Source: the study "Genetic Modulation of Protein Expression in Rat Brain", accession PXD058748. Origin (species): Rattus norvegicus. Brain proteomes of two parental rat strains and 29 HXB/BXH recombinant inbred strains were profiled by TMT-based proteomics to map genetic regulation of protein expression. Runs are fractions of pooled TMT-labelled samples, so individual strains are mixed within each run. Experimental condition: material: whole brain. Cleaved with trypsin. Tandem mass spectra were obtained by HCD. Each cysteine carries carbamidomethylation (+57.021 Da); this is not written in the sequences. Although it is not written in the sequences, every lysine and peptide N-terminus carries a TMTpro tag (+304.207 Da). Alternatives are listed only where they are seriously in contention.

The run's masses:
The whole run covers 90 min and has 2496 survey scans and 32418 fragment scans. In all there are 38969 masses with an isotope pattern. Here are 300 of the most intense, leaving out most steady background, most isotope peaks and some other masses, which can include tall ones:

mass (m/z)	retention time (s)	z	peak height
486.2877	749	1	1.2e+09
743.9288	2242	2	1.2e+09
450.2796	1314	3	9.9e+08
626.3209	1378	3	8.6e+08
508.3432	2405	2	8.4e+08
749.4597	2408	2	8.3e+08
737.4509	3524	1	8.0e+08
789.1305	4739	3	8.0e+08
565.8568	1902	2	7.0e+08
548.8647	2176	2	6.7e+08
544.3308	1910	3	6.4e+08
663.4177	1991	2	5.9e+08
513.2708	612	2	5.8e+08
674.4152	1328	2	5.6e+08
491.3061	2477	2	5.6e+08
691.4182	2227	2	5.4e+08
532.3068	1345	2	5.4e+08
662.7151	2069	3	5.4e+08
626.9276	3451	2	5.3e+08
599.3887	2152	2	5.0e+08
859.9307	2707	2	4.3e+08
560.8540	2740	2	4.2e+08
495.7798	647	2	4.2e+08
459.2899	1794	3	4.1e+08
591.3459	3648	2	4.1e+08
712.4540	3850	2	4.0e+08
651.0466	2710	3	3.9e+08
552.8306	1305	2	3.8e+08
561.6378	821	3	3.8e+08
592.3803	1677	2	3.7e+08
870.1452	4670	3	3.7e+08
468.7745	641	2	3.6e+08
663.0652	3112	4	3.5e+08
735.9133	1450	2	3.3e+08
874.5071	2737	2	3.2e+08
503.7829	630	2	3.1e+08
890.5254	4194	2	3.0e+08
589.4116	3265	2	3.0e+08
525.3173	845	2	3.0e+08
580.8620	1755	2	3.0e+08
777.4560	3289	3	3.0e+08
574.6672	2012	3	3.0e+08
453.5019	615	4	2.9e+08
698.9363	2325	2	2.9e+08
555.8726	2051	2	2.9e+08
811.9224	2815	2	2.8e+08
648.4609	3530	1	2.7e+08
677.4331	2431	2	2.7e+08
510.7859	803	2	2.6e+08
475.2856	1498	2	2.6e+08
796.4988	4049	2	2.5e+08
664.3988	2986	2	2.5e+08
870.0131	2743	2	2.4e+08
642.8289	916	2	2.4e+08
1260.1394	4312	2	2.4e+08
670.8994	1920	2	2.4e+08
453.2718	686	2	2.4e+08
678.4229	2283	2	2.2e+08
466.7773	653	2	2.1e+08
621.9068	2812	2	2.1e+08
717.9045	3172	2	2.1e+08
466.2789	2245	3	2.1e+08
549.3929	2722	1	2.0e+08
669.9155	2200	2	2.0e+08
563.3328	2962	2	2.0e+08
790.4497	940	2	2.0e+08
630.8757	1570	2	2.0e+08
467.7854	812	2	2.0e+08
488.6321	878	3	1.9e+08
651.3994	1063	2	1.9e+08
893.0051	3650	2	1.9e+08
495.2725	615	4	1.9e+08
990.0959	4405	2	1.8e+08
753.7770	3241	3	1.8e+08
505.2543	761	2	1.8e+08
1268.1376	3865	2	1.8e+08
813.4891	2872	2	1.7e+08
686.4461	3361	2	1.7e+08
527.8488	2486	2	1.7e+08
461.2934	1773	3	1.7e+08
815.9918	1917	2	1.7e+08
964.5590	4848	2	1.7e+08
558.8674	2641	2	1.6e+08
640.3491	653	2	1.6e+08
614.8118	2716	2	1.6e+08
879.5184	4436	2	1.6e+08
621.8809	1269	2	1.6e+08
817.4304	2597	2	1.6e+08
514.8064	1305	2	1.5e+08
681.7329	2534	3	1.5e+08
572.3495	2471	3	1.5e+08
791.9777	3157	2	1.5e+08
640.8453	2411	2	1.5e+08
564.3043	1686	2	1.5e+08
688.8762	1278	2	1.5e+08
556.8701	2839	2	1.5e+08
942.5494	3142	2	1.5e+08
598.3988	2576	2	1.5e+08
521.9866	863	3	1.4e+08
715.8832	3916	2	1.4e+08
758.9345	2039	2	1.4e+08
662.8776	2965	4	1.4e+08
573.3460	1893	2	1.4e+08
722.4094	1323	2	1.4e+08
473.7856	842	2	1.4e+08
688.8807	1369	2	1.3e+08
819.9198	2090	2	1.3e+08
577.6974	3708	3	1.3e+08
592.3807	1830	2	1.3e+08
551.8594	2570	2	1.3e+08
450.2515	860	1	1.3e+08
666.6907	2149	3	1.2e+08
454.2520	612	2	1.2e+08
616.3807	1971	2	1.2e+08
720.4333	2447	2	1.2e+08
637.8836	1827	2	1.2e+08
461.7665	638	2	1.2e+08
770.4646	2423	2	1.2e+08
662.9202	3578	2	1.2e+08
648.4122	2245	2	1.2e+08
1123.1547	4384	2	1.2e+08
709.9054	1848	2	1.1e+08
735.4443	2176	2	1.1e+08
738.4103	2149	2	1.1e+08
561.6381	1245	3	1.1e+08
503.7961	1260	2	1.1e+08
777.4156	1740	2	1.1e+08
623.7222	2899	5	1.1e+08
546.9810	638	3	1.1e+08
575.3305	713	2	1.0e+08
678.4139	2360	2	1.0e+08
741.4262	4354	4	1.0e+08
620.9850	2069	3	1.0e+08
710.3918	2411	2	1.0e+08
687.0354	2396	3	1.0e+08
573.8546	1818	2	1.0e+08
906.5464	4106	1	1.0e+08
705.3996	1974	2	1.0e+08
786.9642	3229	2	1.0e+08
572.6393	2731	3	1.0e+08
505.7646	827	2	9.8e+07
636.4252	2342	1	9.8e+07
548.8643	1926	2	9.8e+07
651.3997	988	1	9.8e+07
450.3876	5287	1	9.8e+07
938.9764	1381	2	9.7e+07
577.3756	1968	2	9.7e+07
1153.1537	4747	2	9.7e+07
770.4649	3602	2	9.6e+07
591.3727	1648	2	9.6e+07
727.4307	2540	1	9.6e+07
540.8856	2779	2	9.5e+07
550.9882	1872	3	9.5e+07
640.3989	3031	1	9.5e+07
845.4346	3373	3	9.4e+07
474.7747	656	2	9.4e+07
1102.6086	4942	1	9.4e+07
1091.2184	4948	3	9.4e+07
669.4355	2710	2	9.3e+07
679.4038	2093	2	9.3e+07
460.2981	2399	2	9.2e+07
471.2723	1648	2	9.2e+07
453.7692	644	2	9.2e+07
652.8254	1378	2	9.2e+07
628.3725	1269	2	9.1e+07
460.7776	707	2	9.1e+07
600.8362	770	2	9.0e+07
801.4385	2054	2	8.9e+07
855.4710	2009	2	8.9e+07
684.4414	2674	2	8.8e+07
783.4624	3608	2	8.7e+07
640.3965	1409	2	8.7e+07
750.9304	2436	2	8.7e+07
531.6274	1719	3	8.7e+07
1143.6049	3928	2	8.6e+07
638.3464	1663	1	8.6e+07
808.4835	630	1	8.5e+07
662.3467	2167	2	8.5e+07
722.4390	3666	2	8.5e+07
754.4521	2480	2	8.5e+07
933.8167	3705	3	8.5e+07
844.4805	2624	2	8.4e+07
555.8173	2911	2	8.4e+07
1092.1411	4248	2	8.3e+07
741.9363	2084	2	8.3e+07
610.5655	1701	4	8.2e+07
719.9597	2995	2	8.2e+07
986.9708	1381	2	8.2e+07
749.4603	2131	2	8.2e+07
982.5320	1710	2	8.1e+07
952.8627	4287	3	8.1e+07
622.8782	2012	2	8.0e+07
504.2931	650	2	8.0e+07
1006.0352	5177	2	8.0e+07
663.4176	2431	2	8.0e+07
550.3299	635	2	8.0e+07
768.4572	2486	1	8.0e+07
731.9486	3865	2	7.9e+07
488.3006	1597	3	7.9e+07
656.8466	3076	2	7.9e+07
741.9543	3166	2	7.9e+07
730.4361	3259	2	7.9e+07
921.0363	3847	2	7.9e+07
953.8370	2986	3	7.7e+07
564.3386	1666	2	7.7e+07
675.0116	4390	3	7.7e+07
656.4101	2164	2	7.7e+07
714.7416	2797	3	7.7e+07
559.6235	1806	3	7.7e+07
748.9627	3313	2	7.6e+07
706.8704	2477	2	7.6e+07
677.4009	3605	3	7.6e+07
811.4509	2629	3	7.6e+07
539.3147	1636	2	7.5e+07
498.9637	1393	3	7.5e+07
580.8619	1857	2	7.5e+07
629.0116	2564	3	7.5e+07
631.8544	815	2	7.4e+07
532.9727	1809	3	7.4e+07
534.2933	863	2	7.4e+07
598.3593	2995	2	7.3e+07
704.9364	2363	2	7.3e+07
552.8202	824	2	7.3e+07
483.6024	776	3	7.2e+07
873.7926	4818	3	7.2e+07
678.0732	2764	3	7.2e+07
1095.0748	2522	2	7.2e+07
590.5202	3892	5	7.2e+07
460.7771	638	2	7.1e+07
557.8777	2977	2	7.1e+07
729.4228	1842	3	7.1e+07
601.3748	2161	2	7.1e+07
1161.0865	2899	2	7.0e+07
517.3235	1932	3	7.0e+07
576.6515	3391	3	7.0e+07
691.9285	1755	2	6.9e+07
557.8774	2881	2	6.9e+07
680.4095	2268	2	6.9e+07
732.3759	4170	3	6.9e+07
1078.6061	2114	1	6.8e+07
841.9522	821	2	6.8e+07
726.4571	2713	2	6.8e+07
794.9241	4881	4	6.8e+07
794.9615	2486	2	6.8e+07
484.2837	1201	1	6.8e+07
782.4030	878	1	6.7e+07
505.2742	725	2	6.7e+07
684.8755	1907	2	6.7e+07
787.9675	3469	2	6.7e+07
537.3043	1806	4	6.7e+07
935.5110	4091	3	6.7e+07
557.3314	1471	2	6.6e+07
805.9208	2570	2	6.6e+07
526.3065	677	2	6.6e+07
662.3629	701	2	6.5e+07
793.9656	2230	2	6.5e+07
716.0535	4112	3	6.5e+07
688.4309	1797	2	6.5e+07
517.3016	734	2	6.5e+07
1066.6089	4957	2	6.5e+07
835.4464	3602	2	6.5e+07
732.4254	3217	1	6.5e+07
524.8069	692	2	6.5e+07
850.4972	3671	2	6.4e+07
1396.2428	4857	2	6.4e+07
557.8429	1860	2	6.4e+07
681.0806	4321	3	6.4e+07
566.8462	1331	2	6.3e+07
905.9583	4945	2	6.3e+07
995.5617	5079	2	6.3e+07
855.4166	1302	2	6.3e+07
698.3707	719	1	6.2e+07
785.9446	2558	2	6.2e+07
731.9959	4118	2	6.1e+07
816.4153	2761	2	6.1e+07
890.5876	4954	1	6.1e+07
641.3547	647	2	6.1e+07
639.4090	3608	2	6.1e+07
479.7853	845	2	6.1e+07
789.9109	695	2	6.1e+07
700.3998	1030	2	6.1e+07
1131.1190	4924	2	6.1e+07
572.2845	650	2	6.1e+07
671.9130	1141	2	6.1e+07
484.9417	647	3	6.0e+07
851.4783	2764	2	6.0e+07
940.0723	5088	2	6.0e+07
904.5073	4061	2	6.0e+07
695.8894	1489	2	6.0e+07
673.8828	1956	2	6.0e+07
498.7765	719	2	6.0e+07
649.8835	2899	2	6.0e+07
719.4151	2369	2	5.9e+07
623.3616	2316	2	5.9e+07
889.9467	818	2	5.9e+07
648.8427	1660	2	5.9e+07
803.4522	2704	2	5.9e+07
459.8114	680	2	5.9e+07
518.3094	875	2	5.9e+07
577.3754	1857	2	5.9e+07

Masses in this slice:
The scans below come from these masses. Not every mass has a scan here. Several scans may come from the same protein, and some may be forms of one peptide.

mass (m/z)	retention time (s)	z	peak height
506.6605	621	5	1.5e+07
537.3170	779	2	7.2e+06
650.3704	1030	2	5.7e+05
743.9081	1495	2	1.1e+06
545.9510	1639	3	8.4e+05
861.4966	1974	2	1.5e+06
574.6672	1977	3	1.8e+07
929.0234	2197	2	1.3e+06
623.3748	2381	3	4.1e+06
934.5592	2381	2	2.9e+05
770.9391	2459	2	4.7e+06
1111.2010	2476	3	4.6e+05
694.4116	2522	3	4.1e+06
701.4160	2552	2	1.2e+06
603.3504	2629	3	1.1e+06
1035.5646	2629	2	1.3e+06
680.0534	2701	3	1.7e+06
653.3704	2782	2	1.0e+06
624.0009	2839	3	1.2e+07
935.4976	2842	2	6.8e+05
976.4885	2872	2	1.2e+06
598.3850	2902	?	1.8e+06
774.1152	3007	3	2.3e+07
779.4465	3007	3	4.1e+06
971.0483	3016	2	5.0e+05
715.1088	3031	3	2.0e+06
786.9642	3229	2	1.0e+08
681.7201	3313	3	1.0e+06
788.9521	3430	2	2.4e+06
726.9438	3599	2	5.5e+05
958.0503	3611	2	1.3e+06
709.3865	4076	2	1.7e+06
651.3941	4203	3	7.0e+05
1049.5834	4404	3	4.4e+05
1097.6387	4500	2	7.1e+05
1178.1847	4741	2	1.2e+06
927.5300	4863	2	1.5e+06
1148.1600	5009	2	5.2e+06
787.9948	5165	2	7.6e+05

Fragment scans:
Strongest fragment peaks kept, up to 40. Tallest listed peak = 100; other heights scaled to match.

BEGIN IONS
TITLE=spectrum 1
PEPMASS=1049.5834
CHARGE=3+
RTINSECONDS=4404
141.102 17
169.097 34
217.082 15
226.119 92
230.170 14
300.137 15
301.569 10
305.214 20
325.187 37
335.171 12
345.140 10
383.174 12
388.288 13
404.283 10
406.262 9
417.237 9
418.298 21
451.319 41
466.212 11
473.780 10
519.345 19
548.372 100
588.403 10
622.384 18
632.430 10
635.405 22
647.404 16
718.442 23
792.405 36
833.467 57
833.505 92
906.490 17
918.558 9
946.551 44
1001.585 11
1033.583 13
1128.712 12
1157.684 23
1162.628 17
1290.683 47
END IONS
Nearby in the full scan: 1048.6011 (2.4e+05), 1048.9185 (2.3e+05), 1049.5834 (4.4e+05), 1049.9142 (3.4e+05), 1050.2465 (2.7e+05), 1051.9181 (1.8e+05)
Assignments:
y1 451.319
y2 548.372
y3 635.405
y5 833.505
y8 1157.684
b1 418.298
b2 519.345
b3 647.404
b4 718.442
b5 833.467
b6 946.551
b7 1033.583
b8 1162.628
b9 1290.683
a6 918.558
int. PA-CO 141.102
int. PA 169.097
int. SE 217.082
int. QP 226.119
int. PAM 300.137
int. VPQ 325.187
int. SEQ 345.140
whole tag 305.214
Match: LTQADISEQPAMTTVVPQVPTSPK (confidence 0.99)
Protein: Ras association (RalGDS/AF-6) and pleckstrin homology domains 1 (Raph1, A0A8I6A272)

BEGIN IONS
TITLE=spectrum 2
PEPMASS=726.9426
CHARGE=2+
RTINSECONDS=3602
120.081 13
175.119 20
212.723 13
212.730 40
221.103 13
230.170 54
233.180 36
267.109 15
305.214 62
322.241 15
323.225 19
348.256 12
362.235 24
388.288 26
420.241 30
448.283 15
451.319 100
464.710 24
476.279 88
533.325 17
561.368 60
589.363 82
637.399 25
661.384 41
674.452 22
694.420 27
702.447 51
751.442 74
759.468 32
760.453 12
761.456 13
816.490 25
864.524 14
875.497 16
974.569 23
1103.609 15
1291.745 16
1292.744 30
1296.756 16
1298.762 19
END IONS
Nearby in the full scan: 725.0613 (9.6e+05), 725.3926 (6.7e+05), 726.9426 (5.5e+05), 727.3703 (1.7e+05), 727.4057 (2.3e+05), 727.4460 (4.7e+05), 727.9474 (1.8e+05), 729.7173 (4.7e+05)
Assignments:
y1 451.319
y2 637.399
y3 694.420
y4 751.442
y5 864.524
b1 362.235
b2 476.279
b3 589.363
b4 702.447
b5 759.468
b6 816.490
a2 448.283
a3 561.368
a4 674.452
whole tag 305.214
Match: GNLLGGWK (confidence 0.99)
Protein: Similar to CBLN3 (Predicted) (Cbln3, A6KH60)

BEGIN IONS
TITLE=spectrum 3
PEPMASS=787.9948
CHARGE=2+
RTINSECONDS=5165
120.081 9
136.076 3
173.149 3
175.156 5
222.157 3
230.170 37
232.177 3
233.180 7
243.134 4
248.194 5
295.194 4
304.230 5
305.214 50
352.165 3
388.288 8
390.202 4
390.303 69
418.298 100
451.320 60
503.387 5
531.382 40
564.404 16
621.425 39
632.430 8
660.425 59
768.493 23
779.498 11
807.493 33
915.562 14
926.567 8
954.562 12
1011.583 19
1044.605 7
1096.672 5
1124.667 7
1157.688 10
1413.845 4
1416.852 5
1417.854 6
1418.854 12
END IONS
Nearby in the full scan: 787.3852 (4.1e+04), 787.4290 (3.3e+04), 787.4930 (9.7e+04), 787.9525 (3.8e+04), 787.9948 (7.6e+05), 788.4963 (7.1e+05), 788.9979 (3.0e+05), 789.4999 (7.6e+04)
Assignments:
y1 451.320
y2 564.404
y3 621.425
y4 768.493
y5 915.562
y6 1044.605
y7 1157.688
b1 418.298
b2 531.382
b3 660.425
b4 807.493
b5 954.562
b6 1011.583
b7 1124.667
a1 390.303
a2 503.387
a3 632.430
a4 779.498
a5 926.567
a7 1096.672
int. LE 243.134
int. FFG 352.165
int. LEF 390.202
imm(F) 120.081
whole tag 305.214
Match: ILEFFGLK (confidence 0.99)
Protein: Protein disulfide-isomerase (P4hb, P04785)

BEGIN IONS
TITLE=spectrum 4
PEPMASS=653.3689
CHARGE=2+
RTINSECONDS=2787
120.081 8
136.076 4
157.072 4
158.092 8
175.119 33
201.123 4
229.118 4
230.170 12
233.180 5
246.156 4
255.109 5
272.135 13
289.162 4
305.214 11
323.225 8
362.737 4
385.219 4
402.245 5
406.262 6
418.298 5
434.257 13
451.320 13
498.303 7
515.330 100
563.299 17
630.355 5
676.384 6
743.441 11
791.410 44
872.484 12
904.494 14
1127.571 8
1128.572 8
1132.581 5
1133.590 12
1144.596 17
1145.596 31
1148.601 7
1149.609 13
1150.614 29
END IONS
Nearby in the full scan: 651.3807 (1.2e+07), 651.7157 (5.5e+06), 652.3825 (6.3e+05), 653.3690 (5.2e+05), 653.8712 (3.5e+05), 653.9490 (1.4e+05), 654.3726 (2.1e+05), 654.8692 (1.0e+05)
Assignments:
y1 175.119
y2 289.162
y3 402.245
y4 515.330
y5 630.355
y6 743.441
y7 872.484
b1 434.257
b2 563.299
b3 676.384
b4 791.410
b5 904.494
y1-NH3 158.092
y2-NH3 272.135
y3-NH3 385.219
y4-NH3 498.303
a1 406.262
int. ID-CO 201.123
int. ID 229.118
whole tag 305.214
Match: EEIDLLNR (confidence 0.99)
Protein: PRKC apoptosis WT1 regulator protein (Pawr, Q62627)

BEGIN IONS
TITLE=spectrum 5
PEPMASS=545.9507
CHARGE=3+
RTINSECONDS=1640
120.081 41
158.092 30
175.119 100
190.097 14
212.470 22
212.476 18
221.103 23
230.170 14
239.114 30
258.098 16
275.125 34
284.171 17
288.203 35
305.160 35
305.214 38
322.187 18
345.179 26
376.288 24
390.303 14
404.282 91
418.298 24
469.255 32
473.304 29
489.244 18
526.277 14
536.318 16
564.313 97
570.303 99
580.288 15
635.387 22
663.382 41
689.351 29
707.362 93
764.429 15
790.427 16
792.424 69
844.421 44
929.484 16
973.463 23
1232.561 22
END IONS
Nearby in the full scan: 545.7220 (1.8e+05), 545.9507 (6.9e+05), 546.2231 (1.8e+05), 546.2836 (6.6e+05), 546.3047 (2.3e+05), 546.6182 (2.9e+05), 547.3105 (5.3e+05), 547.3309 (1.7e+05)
Assignments:
y1 175.119
y2 322.187
y3 469.255
y4 570.303
y5 707.362
y6 844.421
y7 973.463
y9 1232.561
b1 404.282
b2 564.313
b3 663.382
b4 792.424
b5 929.484
y1-NH3 158.092
y2-NH3 305.160
y5-H2O 689.351
y5-H2O++ 345.179
a1 376.288
a2 536.318
a3 635.387
a4 764.429
int. HT-H2O 221.103
int. HT 239.114
int. HH 275.125
imm(F) 120.081
whole tag 305.214
Match: VCVEHHTFFR (confidence 0.99)
Protein: Erythrocyte membrane protein band 4.1-like 3 (Epb41l3, A6KF70)

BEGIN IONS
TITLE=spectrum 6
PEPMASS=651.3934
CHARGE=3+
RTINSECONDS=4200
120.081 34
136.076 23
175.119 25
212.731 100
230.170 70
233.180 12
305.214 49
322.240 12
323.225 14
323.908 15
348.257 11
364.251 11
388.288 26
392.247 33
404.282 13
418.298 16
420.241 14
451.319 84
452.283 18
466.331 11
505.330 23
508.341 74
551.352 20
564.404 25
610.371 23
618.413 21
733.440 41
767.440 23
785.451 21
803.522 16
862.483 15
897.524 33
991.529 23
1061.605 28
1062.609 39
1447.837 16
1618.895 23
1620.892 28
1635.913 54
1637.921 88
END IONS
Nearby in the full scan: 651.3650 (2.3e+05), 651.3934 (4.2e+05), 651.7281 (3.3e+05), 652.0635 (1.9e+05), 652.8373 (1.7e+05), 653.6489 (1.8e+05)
Assignments:
y1 451.319
y2 564.404
y7++ 610.371
y9 1447.837
b1 392.247
b2 505.330
b3 618.413
b4 733.440
b5 862.483
b6 991.529
a1 364.251
whole tag 305.214
Match: SILDEELQRLK (confidence 0.99)
Protein: Plectin (Plec, P30427)

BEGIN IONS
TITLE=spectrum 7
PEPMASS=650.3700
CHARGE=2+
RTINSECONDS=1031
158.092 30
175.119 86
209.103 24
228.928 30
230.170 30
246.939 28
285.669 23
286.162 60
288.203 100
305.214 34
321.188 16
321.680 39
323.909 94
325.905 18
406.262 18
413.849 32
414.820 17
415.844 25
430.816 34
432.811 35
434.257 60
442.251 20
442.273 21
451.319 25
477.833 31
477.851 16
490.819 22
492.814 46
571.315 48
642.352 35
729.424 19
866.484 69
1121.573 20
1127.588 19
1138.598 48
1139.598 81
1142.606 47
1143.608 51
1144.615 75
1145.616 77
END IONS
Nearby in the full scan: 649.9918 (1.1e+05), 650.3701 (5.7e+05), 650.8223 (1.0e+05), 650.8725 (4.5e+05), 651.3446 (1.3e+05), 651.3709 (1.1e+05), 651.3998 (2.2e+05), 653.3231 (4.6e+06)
Assignments:
y1 175.119
y2 288.203
y6 729.424
y7 866.484
b1 434.257
b2 571.315
b3 642.352
b5++ 442.251
y1-NH3 158.092
y5-NH3++ 321.188
a1 406.262
whole tag 305.214
Match: EHALQELR (confidence 0.99)
Protein: Heat shock protein family A (Hsp70) member 12B (Hspa12b, A0A8I5Y935)

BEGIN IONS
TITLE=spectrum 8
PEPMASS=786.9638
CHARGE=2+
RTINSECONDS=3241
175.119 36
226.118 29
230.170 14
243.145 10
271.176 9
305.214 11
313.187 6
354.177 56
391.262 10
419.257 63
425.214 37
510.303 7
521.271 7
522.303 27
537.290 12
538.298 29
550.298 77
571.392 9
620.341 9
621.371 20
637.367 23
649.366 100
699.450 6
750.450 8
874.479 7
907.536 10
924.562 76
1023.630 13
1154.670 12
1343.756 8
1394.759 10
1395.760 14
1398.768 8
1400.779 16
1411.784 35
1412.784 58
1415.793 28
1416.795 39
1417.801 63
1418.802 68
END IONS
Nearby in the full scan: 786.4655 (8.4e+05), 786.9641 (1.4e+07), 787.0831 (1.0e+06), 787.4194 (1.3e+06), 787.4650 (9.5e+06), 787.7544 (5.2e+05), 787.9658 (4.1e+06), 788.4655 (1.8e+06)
Assignments:
y1 175.119
y5 571.392
y6 699.450
y8 924.562
y9 1023.630
y10 1154.670
b1 419.257
b2 550.298
b3 649.366
b5 874.479
y2-NH3 271.176
y8-NH3 907.536
a1 391.262
a2 522.303
a3 621.371
int. PQ 226.118
int. QAL 313.187
int. PQQ 354.177
int. PQQA 425.214
int. PQQAL 538.298
int. PQQALV 637.367
whole tag 305.214
Match: NMVPQQALVIR (confidence 0.99)
Protein: Sodium/potassium-transporting ATPase subunit alpha-3 (Atp1a3, P06687) (or a close relative)

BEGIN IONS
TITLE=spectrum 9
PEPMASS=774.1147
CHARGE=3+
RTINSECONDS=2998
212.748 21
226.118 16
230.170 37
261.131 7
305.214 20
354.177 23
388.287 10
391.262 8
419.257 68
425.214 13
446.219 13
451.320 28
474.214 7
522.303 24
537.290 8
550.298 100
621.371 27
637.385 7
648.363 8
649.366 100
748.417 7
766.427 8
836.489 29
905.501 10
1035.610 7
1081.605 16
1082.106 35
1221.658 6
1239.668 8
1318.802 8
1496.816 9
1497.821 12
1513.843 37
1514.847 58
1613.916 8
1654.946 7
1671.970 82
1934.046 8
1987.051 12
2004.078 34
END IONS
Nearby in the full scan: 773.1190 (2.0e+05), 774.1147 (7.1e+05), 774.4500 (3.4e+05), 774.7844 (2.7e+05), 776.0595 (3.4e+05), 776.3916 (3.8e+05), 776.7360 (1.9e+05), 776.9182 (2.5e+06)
Against scan 8, this peptide measures about 747.41 Da heavier. The peaks in common include scan 8's b1, b2 and b3. Shifted by that mass: scan 8's y5 to 1318.802 (y9 here), y8 to 1671.970 (y12 here).
Assignments:
y1 451.320
y3 637.385
y4 766.427
y6 1035.610
y9 1318.802
y12 1671.970
y12++ 836.489
b1 419.257
b2 550.298
b3 649.366
y4-H2O 748.417
y5-NH3 905.501
y12-NH3 1654.946
a1 391.262
a2 522.303
a3 621.371
int. PQ 226.118
int. PQQ 354.177
int. PQQA 425.214
whole tag 305.214
Match: NMVPQQALVIREGEK (confidence 0.99)
Protein: Sodium/potassium-transporting ATPase subunit alpha-3 (Atp1a3, P06687) (or a close relative)

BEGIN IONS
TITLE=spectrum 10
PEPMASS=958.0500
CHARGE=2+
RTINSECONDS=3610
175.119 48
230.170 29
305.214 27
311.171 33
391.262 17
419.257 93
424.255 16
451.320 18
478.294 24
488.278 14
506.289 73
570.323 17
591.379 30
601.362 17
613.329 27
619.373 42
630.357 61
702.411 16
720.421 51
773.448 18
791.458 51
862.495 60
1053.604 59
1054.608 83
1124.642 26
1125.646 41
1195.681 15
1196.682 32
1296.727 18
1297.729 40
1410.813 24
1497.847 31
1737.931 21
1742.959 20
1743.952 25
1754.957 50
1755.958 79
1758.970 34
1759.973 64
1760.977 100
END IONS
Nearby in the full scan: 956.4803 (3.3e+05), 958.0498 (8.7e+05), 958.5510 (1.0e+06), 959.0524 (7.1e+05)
Assignments:
y1 175.119
y6 630.357
y10 1053.604
y11 1124.642
y12 1195.681
y13 1296.727
b1 419.257
b2 506.289
b3 619.373
b4 720.421
b5 791.458
b6 862.495
y6-NH3 613.329
b2-H2O 488.278
b3-H2O 601.362
b4-H2O 702.411
b5-H2O 773.448
a1 391.262
a2 478.294
a3 591.379
int. PVN 311.171
int. PVNL 424.255
whole tag 305.214
Match: NSLTAAPVNLPGTSLR (confidence 0.99)
Protein: Leucine-rich repeat transmembrane protein FLRT3 (Flrt3, B1H234)

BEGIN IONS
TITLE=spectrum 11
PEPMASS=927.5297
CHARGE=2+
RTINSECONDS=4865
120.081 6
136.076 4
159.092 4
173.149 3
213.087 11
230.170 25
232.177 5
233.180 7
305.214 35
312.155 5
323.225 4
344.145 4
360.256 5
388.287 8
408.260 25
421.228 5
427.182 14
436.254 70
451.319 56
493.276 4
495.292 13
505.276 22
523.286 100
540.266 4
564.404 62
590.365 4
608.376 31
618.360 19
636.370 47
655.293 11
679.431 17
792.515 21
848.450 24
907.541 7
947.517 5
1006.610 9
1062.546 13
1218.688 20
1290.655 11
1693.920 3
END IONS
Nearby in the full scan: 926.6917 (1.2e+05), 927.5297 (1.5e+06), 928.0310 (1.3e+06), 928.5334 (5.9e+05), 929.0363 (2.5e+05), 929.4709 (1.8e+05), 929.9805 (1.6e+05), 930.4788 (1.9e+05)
Assignments:
y1 451.319
y2 564.404
y3 679.431
y4 792.515
y5 907.541
y6 1006.610
y8 1218.688
b1 436.254
b2 523.286
b3 636.370
b5 848.450
b6 947.517
b7 1062.546
b9 1290.655
b2-H2O 505.276
b3-H2O 618.360
a1 408.260
a2 495.292
a3 608.376
int. PD 213.087
int. PDV 312.155
int. DLD 344.145
int. PDVD 427.182
int. PDVDL 540.266
int. PDVDLD 655.293
whole tag 305.214
Match: MSLPDVDLDLK (confidence 0.99)
Protein: AHNAK nucleoprotein (Ahnak, A0ABK0LFP9)

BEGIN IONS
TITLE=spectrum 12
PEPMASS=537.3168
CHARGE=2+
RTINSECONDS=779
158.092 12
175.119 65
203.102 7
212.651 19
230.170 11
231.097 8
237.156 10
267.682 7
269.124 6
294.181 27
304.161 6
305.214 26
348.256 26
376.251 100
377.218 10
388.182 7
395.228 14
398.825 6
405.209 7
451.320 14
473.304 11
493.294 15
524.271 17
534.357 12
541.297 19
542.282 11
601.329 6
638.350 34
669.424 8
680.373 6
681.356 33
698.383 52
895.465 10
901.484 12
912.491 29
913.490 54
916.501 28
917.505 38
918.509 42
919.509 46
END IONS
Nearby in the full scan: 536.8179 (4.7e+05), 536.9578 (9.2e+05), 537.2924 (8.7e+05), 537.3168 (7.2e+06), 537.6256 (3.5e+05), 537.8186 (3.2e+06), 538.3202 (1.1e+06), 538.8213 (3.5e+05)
Assignments:
y1 175.119
y2 304.161
y3 405.209
y5 601.329
y6 698.383
b1 376.251
b2 473.304
b4 669.424
y1-NH3 158.092
y3-NH3 388.182
y6-H2O 680.373
y6-NH3 681.356
a1 348.256
int. PPV 294.181
int. PPVT 395.228
int. PPVTE 524.271
whole tag 305.214
Match: APPVTER (confidence 0.98)
Protein: Syntaxin binding protein 3 (Stxbp3, Q99PV2)

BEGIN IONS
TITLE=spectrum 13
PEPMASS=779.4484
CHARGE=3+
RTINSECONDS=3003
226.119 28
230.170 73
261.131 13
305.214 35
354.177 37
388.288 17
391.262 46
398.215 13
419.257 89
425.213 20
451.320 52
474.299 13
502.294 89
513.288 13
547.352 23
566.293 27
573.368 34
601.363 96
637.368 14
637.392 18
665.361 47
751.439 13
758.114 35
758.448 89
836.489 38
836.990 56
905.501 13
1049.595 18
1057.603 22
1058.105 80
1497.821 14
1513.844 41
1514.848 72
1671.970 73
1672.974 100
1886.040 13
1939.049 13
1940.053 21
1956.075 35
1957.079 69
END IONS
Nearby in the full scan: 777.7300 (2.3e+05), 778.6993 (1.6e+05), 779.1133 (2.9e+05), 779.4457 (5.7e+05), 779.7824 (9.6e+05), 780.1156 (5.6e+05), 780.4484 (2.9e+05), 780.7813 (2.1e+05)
Against scan 9, the neutral mass is about 16.00 Da heavier. Shared peaks include that scan's b1, y1, y12 and y12++. Shifted by that mass: that scan's b2 to 566.293, b3 to 665.361.
Assignments:
y1 451.320
y12 1671.970
y12++ 836.489
b1 419.257
b2 566.293
b3 665.361
y5-NH3 905.501
b2-CH4SO 502.294
b3-CH4SO 601.363
a1 391.262
a3 637.368
prec-CH4SO+++ 758.114
int. PQQ 354.177
int. PQQA 425.213
whole tag 305.214
prec-CH4SO+++ 13C 758.448
y12++ 13C 836.990
y12 13C 1672.974
Match: NM[Oxidation]VPQQALVIREGEK (confidence 0.90)
Protein: Sodium/potassium-transporting ATPase subunit alpha-3 (Atp1a3, P06687) (or a close relative)

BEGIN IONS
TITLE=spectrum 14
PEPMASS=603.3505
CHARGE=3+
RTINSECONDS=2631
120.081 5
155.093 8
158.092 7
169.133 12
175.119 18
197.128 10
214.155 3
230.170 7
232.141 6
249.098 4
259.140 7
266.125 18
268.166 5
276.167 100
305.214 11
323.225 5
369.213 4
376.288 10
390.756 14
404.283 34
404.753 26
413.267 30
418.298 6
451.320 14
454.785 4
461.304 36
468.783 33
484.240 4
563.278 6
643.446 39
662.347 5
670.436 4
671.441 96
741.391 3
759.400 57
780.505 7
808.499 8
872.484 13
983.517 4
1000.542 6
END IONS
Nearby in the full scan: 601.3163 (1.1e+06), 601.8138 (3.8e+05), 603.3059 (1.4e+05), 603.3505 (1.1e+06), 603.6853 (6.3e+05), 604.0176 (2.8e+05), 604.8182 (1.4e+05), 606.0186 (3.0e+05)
Assignments:
y1 175.119
y2 276.167
y5 563.278
y6 662.347
y7 759.400
y8 872.484
y9 1000.542
b1 404.283
b2 461.304
b4 671.441
b5 808.499
b5++ 404.753
b6++ 468.783
y1-NH3 158.092
y2-NH3 259.140
y7-H2O 741.391
y9-NH3 983.517
a1 376.288
a4 643.446
a5 780.505
int. PV-CO 169.133
int. PV 197.128
int. HQ 266.125
int. GPL 268.166
int. PVAT 369.213
int. PVATD 484.240
whole tag 305.214
Match: VGPLHQLPVATDTR (confidence 0.99)
Protein: Calcineurin-binding protein cabin-1 (Cabin1, O88480)

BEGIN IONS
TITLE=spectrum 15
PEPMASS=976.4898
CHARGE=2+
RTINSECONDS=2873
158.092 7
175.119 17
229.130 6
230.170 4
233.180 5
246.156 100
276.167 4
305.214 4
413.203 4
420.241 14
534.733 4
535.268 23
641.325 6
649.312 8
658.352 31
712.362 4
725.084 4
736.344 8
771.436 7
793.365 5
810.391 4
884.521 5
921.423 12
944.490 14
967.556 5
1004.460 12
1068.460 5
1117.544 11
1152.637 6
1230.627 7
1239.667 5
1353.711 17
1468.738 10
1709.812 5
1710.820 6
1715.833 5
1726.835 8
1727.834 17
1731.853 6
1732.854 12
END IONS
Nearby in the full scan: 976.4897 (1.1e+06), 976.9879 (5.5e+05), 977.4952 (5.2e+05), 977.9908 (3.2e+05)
Assignments:
y1 175.119
y2 246.156
y6 658.352
y7 771.436
y8 884.521
b1 420.241
b2 535.268
b3 649.312
b4 736.344
b5 793.365
b6 921.423
b7 1068.460
y1-NH3 158.092
y2-NH3 229.130
y6-NH3 641.325
y9-CH4SO 967.556
y11-CH4SO 1152.637
y12-CH4SO 1239.667
y13-CH4SO 1353.711
y14-CH4SO 1468.738
b7-CH4SO 1004.460
b8-CH4SO 1117.544
b9-CH4SO 1230.627
prec-CH4SO++ 944.490
int. PLSD 413.203
whole tag 305.214
Match: DDNSGQM[Oxidation]LLPLSDAR (confidence 0.99)
Protein: Plectin (Plec, P30427)

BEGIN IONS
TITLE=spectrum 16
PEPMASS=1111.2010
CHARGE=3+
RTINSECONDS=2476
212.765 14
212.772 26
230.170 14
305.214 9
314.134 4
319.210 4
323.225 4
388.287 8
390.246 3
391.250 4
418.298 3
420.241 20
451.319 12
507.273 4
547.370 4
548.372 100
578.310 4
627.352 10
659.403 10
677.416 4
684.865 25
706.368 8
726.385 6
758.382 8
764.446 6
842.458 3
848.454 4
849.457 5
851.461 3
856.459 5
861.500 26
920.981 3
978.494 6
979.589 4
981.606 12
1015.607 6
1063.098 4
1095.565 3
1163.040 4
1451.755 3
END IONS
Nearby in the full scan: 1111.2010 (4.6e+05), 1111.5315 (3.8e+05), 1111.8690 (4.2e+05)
Assignments:
y1 451.319
y2 548.372
y3 677.416
y4 764.446
y5 861.500
y7 1095.565
b1 420.241
b2 507.273
b3 578.310
b4 706.368
b6++ 627.352
b7++ 684.865
b8++ 758.382
y3-H2O 659.403
b8-CH4SO 1451.755
int. PSE 314.134
whole tag 305.214
Match: DSAQKDDM[Oxidation]IFEDCGSM[Oxidation]PSEPK (confidence 0.99)
Protein: Sodium/potassium-transporting ATPase subunit beta-1 (Atp1b1, P07340)

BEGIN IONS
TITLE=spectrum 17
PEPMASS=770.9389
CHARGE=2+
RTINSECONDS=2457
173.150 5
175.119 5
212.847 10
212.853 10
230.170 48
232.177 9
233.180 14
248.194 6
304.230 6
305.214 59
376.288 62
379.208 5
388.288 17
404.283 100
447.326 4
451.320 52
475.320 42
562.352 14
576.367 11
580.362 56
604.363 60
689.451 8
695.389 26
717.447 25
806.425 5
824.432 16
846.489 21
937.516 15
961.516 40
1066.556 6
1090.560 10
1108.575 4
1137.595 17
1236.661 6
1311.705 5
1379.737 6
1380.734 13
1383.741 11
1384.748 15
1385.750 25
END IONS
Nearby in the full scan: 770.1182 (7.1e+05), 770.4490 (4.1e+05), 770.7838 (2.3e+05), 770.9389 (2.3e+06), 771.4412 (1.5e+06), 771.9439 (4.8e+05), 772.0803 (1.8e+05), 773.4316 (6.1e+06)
Assignments:
y1 451.320
y2 580.362
y3 695.389
y4 824.432
y5 937.516
y6 1066.556
y7 1137.595
b1 404.283
b2 475.320
b3 604.363
b4 717.447
b5 846.489
b6 961.516
b7 1090.560
y2-H2O 562.352
y4-H2O 806.425
a1 376.288
a2 447.326
a3 576.367
a4 689.451
whole tag 305.214
Match: VAELEDEK (confidence 0.99)
Protein: Neuronal pentraxin-2 (Nptx2, P97738)

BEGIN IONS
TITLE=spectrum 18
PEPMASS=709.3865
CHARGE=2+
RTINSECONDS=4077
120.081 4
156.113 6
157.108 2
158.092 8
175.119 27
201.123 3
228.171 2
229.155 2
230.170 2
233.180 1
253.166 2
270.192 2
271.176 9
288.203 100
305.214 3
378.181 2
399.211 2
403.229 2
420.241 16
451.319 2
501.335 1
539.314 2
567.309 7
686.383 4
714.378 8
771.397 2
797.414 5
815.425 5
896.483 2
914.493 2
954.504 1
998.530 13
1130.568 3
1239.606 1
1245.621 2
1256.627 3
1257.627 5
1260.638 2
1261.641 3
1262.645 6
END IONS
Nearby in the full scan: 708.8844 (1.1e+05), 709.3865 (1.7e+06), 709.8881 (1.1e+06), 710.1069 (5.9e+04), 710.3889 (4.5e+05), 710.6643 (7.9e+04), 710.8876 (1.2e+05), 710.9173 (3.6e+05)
Assignments:
y1 175.119
y2 288.203
y3 403.229
y8 998.530
b1 420.241
b2 567.309
b3 714.378
b4 815.425
b5 914.493
b7 1130.568
y1-H2O 157.108
y1-NH3 158.092
y2-H2O 270.192
y2-NH3 271.176
b4-H2O 797.414
b5-H2O 896.483
a2 539.314
a3 686.383
int. TV 201.123
imm(F) 120.081
whole tag 305.214
Match: DFFTVTDLR (confidence 0.99)
Protein: Netrin-G1 (Ntng1, A6HV45)

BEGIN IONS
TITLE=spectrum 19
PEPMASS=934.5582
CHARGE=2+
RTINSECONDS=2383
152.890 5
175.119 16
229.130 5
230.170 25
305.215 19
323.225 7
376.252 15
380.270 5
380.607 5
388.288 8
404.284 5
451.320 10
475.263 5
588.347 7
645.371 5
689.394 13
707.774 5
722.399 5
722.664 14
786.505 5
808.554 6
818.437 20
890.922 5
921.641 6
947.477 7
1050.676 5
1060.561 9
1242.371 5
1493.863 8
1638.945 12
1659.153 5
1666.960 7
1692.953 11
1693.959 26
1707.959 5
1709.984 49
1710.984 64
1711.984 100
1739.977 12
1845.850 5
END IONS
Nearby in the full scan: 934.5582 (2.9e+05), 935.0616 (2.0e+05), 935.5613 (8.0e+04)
Assignments:
y1 175.119
y4 475.263
y5 588.347
y6 689.394
y7 818.437
y8 947.477
y9 1060.561
b1 376.252
b2 808.554
b3 921.641
b4 1050.676
y2-NH3 229.130
whole tag 305.215
Match: AKIEETITQAR (confidence 0.99)
Protein: Voltage-dependent calcium channel subunit alpha-2/delta-1 (Cacna2d1, P54290)

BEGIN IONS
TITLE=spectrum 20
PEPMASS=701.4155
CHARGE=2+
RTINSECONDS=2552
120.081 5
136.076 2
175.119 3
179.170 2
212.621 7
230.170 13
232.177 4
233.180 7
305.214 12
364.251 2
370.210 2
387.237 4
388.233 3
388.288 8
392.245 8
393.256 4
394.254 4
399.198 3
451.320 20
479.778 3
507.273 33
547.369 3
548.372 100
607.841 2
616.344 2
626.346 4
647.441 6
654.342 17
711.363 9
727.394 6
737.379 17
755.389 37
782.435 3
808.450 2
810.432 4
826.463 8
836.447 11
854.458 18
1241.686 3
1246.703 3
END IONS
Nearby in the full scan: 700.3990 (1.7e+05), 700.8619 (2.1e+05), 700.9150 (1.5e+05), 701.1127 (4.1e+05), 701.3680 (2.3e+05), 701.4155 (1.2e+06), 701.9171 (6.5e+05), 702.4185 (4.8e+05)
Assignments:
y1 451.320
y2 548.372
b1 392.245
b2 507.273
b3 654.342
b5 854.458
b5-H2O 836.447
a1 364.251
a3 626.346
a5 826.463
imm(F) 120.081
whole tag 305.214
Match: SDFLSPK (confidence 0.90)
Protein: Myosin phosphatase Rho interacting protein (Mprip, A0A8I6A006)

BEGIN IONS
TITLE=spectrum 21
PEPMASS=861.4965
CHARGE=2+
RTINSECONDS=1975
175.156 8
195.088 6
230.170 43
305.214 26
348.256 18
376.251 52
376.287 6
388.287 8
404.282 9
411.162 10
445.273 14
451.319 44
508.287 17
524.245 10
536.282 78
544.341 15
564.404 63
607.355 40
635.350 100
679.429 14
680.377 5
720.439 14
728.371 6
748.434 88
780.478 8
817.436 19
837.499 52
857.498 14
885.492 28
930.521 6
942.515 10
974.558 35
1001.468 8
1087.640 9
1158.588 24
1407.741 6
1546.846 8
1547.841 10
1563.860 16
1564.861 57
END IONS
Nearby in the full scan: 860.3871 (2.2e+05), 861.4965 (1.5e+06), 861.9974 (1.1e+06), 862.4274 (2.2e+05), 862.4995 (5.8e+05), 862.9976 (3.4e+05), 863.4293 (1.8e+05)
Assignments:
y1 451.319
y2 564.404
y3 679.429
y4 780.478
y5 837.499
y6 974.558
y7 1087.640
b1 376.251
b2 536.282
b3 635.350
b4 748.434
b5 885.492
b6 942.515
b8 1158.588
a1 348.256
a2 508.287
a3 607.355
a4 720.439
a5 857.498
int. HG 195.088
int. HGTD 411.162
whole tag 305.214
Match: ACVIHGTDLK (confidence 0.99)
Protein: Sodium/potassium-transporting ATPase subunit alpha-3 (Atp1a3, P06687)

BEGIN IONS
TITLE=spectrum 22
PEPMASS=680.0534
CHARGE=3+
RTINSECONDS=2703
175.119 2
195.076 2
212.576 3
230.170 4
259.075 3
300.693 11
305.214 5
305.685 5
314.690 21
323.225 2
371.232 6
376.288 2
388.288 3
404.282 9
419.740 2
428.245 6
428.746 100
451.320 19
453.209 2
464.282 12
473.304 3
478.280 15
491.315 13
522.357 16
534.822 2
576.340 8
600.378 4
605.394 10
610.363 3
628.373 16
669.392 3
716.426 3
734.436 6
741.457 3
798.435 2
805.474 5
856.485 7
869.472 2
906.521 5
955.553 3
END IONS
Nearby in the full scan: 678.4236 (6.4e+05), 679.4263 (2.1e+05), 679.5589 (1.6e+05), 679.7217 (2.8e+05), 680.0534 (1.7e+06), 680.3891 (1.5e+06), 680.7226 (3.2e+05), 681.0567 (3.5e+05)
Assignments:
y1 451.320
y2 522.357
y3 669.392
y4 798.435
y5 869.472
b1 404.282
b2 491.315
b3 628.373
b3++ 314.690
b4 741.457
b4++ 371.232
b5 856.485
b5++ 428.746
b6 955.553
b6++ 478.280
b7++ 534.822
y3-CH4SO 605.394
y4-CH4SO 734.436
y5-CH4SO 805.474
y6-CH4SO 906.521
b2-H2O 473.304
b3-H2O 610.363
b3-H2O++ 305.685
b5-H2O++ 419.740
b8-H2O++ 576.340
a1 376.288
a3 600.378
int. SHID 453.209
whole tag 305.214
Match: VSHIDVITAEM[Oxidation]AK (confidence 0.99)
Protein: Structural maintenance of chromosomes protein (Smc3, F1LQB2)

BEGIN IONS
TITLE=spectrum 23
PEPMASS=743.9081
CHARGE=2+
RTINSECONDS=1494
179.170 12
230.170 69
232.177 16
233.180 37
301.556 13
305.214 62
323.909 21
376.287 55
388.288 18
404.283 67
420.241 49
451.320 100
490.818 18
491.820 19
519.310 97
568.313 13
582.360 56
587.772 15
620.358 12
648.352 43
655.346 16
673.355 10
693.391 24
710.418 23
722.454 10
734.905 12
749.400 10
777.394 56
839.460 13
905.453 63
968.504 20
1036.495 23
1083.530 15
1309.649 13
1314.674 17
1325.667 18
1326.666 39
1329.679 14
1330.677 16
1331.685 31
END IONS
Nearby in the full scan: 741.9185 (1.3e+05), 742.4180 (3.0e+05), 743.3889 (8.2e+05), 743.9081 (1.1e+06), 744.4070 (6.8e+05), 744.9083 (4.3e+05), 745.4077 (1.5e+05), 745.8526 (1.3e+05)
Assignments:
y1 451.320
y2 582.360
y3 710.418
y4 839.460
y5 968.504
y6 1083.530
b1 404.283
b2 519.310
b3 648.352
b4 777.394
b5 905.453
b6 1036.495
y3-NH3 693.391
a1 376.287
a3 620.358
a4 749.400
prec-H2O++ 734.905
whole tag 305.214
Match: VDEEQMK (confidence 0.99)
Protein: X-ray repair cross complementing 5 (Xrcc5, A0ABK0LB79)

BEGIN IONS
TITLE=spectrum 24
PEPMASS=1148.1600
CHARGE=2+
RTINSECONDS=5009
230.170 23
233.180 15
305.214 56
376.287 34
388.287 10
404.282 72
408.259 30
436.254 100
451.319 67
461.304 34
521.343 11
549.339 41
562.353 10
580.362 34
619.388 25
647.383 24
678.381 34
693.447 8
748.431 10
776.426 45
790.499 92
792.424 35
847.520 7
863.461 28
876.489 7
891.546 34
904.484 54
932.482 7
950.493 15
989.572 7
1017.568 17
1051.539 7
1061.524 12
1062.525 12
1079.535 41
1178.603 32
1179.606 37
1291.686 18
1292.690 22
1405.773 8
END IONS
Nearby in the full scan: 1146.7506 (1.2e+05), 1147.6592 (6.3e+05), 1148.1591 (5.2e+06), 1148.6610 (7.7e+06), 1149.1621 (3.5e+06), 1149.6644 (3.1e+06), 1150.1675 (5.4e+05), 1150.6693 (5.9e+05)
Assignments:
y1 451.319
y2 580.362
y3 693.447
y4 790.499
y5 891.546
b1 436.254
b2 549.339
b3 678.381
b4 792.424
b5 863.461
b6 950.493
b7 1079.535
b8 1178.603
b9 1291.686
y2-H2O 562.353
b6-H2O 932.482
b7-H2O 1061.524
a1 408.259
a2 521.343
a7 1051.539
whole tag 305.214
b7-H2O 13C 1062.525
b8 13C 1179.606
b9 13C 1292.690
Match: MIENASEVLITPLEK (confidence 0.99)
Protein: Rho GTPase-activating protein 26 (Arhgap26, A0A8I6APL5)

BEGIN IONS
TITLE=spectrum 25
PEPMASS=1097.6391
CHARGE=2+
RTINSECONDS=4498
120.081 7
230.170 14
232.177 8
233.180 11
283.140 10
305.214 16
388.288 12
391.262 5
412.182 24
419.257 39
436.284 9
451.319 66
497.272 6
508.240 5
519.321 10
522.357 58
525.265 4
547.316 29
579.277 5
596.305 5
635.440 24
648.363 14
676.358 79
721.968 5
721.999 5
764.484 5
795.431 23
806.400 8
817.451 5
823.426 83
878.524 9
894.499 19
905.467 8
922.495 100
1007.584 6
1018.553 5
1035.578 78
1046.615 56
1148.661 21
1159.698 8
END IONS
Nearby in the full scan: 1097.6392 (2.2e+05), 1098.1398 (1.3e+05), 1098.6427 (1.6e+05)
Assignments:
y1 451.319
y2 522.357
y3 635.440
y4 764.484
y5 878.524
y7 1046.615
y8 1159.698
b1 419.257
b2 547.316
b3 676.358
b4 823.426
b5 922.495
b6 1035.578
b7 1148.661
b4-NH3 806.400
b5-NH3 905.467
b6-NH3 1018.553
a1 391.262
a2 519.321
a3 648.363
a4 795.431
a5 894.499
a6 1007.584
int. PAN 283.140
int. PANE 412.182
int. PANEI 525.265
int. PANEIA 596.305
imm(F) 120.081
whole tag 305.214
Match: NQEFVLLPANEIAK (confidence 0.99)
Protein: Kelch-like family member 5 (Klhl5, Q1EG90)

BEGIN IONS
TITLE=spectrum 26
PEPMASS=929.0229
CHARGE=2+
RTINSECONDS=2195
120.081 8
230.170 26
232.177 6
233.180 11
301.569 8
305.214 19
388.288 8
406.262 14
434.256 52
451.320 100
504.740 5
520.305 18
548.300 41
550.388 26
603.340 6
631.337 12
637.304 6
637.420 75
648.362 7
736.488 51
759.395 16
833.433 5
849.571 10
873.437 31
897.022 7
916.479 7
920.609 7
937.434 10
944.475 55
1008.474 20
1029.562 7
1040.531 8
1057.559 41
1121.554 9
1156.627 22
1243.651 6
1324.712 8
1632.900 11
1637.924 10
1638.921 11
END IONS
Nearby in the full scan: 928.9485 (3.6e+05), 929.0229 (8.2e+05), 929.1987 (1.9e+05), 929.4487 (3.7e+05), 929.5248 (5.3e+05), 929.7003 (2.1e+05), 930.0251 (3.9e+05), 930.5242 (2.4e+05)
Assignments:
y1 451.320
y2 550.388
y3 637.420
y4 736.488
y5 849.571
y6 920.609
b1 434.256
b2 548.300
b5 937.434
b6 1008.474
b7 1121.554
b3-CH4SO 631.337
b4-CH4SO 759.395
b5-CH4SO 873.437
b6-CH4SO 944.475
b7-CH4SO 1057.559
b8-CH4SO 1156.627
b9-CH4SO 1243.651
a1 406.262
a2 520.305
prec-CH4SO++ 897.022
whole tag 305.214
Match: ENM[Oxidation]QNAIVSVK (confidence 0.99)
Protein: Inactive phospholipase C-like protein 1 (Plcl1, Q62688)

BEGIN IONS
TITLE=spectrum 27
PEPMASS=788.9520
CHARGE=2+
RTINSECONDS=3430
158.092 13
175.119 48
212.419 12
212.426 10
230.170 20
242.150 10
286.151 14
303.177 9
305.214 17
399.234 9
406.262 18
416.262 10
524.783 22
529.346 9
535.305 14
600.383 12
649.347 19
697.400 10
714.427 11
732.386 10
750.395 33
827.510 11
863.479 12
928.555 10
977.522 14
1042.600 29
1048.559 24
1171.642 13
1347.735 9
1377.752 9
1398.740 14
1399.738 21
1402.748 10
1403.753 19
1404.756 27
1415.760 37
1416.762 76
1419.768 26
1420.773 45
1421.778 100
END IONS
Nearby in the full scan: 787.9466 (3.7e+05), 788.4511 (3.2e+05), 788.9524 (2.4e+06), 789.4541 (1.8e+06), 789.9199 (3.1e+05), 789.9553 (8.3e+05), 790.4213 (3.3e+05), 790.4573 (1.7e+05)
Assignments:
y1 175.119
y2 303.177
y3 416.262
y4 529.346
y5 600.383
y6 714.427
y7 827.510
y8 928.555
y9 1042.600
y10 1171.642
b1 406.262
b2 535.305
b3 649.347
b4 750.395
b5 863.479
b6 977.522
b7 1048.559
y1-NH3 158.092
y2-NH3 286.151
y3-NH3 399.234
y6-NH3 697.400
b4-H2O 732.386
int. LQ 242.150
whole tag 305.214
Match: TENTLNALLQR (confidence 0.99)
Protein: Neuronal pentraxin-2 (Nptx2, P97738)

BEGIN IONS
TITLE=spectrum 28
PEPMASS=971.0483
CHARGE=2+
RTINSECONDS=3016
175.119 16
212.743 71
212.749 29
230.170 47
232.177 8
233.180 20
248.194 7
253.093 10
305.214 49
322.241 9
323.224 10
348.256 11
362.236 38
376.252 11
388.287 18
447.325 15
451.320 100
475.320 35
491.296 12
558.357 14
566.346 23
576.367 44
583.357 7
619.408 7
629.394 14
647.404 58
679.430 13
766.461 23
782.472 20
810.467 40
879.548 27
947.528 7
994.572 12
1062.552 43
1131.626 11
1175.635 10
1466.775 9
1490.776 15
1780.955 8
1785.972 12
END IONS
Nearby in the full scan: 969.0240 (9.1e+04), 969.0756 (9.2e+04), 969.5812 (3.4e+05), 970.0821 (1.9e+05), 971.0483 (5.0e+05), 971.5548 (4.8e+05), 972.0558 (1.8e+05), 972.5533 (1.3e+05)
Assignments:
y1 451.320
y2 566.346
y3 679.430
y4 766.461
y5 879.548
y6 994.572
y7 1131.626
y10 1466.775
b1 362.236
b2 475.320
b3 576.367
b4 647.404
b5 810.467
b6 947.528
b7 1062.552
b8 1175.635
b11 1490.776
b3-H2O 558.357
b4-H2O 629.394
a2 447.325
a4 619.408
a5 782.472
int. HD 253.093
whole tag 305.214
Match: GLTAYHDISLDK (confidence 0.99)
Protein: Integral membrane protein 2C (Itm2c, Q5PQL7)

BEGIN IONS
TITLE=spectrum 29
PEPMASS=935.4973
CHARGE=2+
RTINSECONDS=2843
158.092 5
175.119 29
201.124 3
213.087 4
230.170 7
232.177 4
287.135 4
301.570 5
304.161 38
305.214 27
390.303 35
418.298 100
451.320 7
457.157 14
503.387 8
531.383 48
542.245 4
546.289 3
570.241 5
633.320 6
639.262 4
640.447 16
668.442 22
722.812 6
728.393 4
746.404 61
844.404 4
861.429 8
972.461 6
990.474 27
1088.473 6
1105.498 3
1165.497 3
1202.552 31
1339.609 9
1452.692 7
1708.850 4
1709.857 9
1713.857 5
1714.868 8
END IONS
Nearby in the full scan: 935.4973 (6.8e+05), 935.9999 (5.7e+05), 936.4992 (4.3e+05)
Assignments:
y1 175.119
y2 304.161
y4 546.289
y5 633.320
y6 746.404
y7 861.429
y8 990.474
y9 1105.498
y10 1202.552
y11 1339.609
y12 1452.692
b1 418.298
b2 531.383
b3 668.442
y1-NH3 158.092
y2-NH3 287.135
y6-H2O 728.393
y7-NH3 844.404
y8-H2O 972.461
y9-NH3 1088.473
a1 390.303
a2 503.387
a3 640.447
int. IS 201.124
int. PD 213.087
int. PDED 457.157
int. PDEDI 570.241
whole tag 305.214
Match: LIHPDEDISLEER (confidence 0.99)
Protein: RCG33491, isoform CRA_a (Zfp207, A6HHB3)

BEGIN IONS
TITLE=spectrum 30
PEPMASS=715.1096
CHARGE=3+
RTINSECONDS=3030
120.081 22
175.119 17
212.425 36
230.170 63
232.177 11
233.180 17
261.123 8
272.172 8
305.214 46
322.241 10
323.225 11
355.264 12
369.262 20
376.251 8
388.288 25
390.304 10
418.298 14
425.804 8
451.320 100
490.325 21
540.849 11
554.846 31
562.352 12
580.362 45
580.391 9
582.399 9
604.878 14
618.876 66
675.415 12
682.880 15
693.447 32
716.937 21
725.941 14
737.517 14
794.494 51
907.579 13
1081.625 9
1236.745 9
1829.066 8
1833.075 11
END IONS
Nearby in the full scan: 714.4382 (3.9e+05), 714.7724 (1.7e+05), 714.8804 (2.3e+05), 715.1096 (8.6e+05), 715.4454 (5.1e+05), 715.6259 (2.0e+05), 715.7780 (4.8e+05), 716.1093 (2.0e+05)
Assignments:
y1 451.320
y2 580.362
y3 693.447
y4 794.494
y5 907.579
b1 737.517
b1++ 369.262
b2++ 425.804
b3++ 490.325
b4++ 554.846
b5 1236.745
b5++ 618.876
b6++ 675.415
b7++ 725.941
y2-H2O 562.352
b7-H2O++ 716.937
whole tag 305.214
Match: KIEEQITLEK (confidence 0.50); KIEEQLTLEK (confidence 0.50)
Protein: Leukocyte elastase inhibitor A (Serpinb1a, Q4G075)

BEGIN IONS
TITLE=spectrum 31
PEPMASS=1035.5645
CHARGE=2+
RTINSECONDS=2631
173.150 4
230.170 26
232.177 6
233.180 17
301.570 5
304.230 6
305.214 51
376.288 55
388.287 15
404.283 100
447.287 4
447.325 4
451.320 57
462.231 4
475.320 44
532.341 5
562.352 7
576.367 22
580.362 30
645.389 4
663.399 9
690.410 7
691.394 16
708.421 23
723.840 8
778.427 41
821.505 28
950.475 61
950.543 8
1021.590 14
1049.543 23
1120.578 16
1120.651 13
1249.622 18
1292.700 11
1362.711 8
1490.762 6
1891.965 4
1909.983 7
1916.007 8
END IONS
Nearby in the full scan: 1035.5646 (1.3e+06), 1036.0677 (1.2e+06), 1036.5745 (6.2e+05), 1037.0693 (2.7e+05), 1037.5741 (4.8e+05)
Assignments:
y1 451.320
y2 580.362
y3 708.421
y4 821.505
y5 950.543
y6 1021.590
y7 1120.651
y9 1292.700
b1 404.283
b2 475.320
b3 576.367
b4 663.399
b5 778.427
b7 950.475
b8 1049.543
b9 1120.578
b10 1249.622
b11 1362.711
b12 1490.762
y2-H2O 562.352
y3-H2O 690.410
y3-NH3 691.394
b4-H2O 645.389
a1 376.288
a2 447.325
whole tag 305.214
Match: VATSDGDVAELQEK (confidence 0.99)
Protein: Myosin phosphatase Rho interacting protein (Mprip, A0A8I6A006)

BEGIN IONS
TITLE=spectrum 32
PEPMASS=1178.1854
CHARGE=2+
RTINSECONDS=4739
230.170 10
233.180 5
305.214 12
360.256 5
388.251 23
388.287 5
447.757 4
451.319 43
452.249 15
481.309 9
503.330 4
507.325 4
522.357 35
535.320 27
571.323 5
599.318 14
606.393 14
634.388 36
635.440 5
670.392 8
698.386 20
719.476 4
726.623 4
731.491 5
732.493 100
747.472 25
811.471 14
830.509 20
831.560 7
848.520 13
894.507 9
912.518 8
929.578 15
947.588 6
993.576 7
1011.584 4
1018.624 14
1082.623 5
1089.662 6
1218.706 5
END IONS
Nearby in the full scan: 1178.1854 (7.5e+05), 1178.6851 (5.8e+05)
Assignments:
y1 451.319
y2 522.357
y3 635.440
y4 732.493
y5 831.560
b1 452.249
b2 599.318
b3 698.386
b4 811.471
b5 912.518
b6 1011.584
b7 1082.623
b2-CH4SO 535.320
b3-CH4SO 634.388
b4-CH4SO 747.472
b5-CH4SO 848.520
b5-H2O 894.507
b6-CH4SO 947.588
b6-H2O 993.576
b7-CH4SO 1018.624
b8-CH4SO 1089.662
b9-CH4SO 1218.706
a2 571.323
a3 670.392
whole tag 305.214
Match: M[Oxidation]FVLTVAAENQVPLAK (confidence 0.99)
Protein: Cadherin-2 (Cdh2, Q9Z1Y3)

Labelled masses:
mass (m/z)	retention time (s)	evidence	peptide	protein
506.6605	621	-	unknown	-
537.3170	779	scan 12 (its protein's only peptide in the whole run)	APPVTER	Stxbp3 (rests on one peptide)
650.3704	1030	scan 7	EHALQELR	Hspa12b
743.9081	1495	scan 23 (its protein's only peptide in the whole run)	VDEEQMK	Xrcc5 (rests on one peptide)
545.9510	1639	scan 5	VCVEHHTFFR	Epb41l3
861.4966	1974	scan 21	ACVIHGTDLK	Atp1a3
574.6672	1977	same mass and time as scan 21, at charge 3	ACVIHGTDLK	Atp1a3
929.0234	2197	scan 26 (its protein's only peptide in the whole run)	ENM[Oxidation]QNAIVSVK	Plcl1 (rests on one peptide)
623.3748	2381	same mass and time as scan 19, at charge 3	AKIEETITQAR	Cacna2d1
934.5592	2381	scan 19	AKIEETITQAR	Cacna2d1
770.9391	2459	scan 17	VAELEDEK	Nptx2
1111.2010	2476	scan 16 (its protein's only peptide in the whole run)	DSAQKDDM[Oxidation]IFEDCGSM[Oxidation]PSEPK	Atp1b1 (rests on one peptide)
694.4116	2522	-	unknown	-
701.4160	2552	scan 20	SDFLSPK	Mprip
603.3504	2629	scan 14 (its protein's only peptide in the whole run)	VGPLHQLPVATDTR	Cabin1 (rests on one peptide)
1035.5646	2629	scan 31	VATSDGDVAELQEK	Mprip
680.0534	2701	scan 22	VSHIDVITAEM[Oxidation]AK	Smc3
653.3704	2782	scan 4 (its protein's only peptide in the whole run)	EEIDLLNR	Pawr (rests on one peptide)
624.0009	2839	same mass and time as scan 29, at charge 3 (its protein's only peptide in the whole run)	LIHPDEDISLEER	Zfp207 (rests on one peptide)
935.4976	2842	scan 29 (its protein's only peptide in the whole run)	LIHPDEDISLEER	Zfp207 (rests on one peptide)
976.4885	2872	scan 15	DDNSGQM[Oxidation]LLPLSDAR	Plec
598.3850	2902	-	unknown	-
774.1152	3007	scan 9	NMVPQQALVIREGEK	Atp1a3 (or a close relative)
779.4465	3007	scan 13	NM[Oxidation]VPQQALVIREGEK	Atp1a3 (or a close relative)
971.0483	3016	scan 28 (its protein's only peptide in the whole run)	GLTAYHDISLDK	Itm2c (rests on one peptide)
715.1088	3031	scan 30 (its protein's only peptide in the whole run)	KIEEQITLEK (I or L uncertain)	Serpinb1a (rests on one peptide)
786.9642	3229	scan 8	NMVPQQALVIR	Atp1a3 (or a close relative)
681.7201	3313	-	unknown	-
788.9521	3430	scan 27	TENTLNALLQR	Nptx2
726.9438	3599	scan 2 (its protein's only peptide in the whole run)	GNLLGGWK	Cbln3 (rests on one peptide)
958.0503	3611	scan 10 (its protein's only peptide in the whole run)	NSLTAAPVNLPGTSLR	Flrt3 (rests on one peptide)
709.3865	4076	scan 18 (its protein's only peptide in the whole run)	DFFTVTDLR	Ntng1 (rests on one peptide)
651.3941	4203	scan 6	SILDEELQRLK	Plec
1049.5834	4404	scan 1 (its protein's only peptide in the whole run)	LTQADISEQPAMTTVVPQVPTSPK	Raph1 (rests on one peptide)
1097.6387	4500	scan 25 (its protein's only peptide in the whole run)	NQEFVLLPANEIAK	Klhl5 (rests on one peptide)
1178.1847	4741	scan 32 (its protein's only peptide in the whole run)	M[Oxidation]FVLTVAAENQVPLAK	Cdh2 (rests on one peptide)
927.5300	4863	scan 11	MSLPDVDLDLK	Ahnak
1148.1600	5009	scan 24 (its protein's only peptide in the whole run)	MIENASEVLITPLEK	Arhgap26 (rests on one peptide)
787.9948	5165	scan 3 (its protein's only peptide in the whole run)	ILEFFGLK	P4hb (rests on one peptide)

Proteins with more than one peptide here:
- Scans 6 and 15: 2 peptides of Plectin (Plec, P30427). These scans cover residues 2343-2353 and 4007-4021 of its 4687 residues.
- Scans 8, 9, 13 and 21: 3 peptides of Sodium/potassium-transporting ATPase subunit alpha-3 (Atp1a3, P06687). These scans cover residues 153-167 and 652-661 of its 1013 residues. 2 of the peptides could also come from a close relative.
- Scans 17 and 27: 2 peptides of Neuronal pentraxin-2 (Nptx2, P97738). These scans cover residues 178-185 and 199-209 of its 432 residues.
- Scans 20 and 31: 2 peptides of Myosin phosphatase Rho interacting protein (Mprip, A0A8I6A006). These scans cover residues 412-418 and 1006-1019 of its 2296 residues.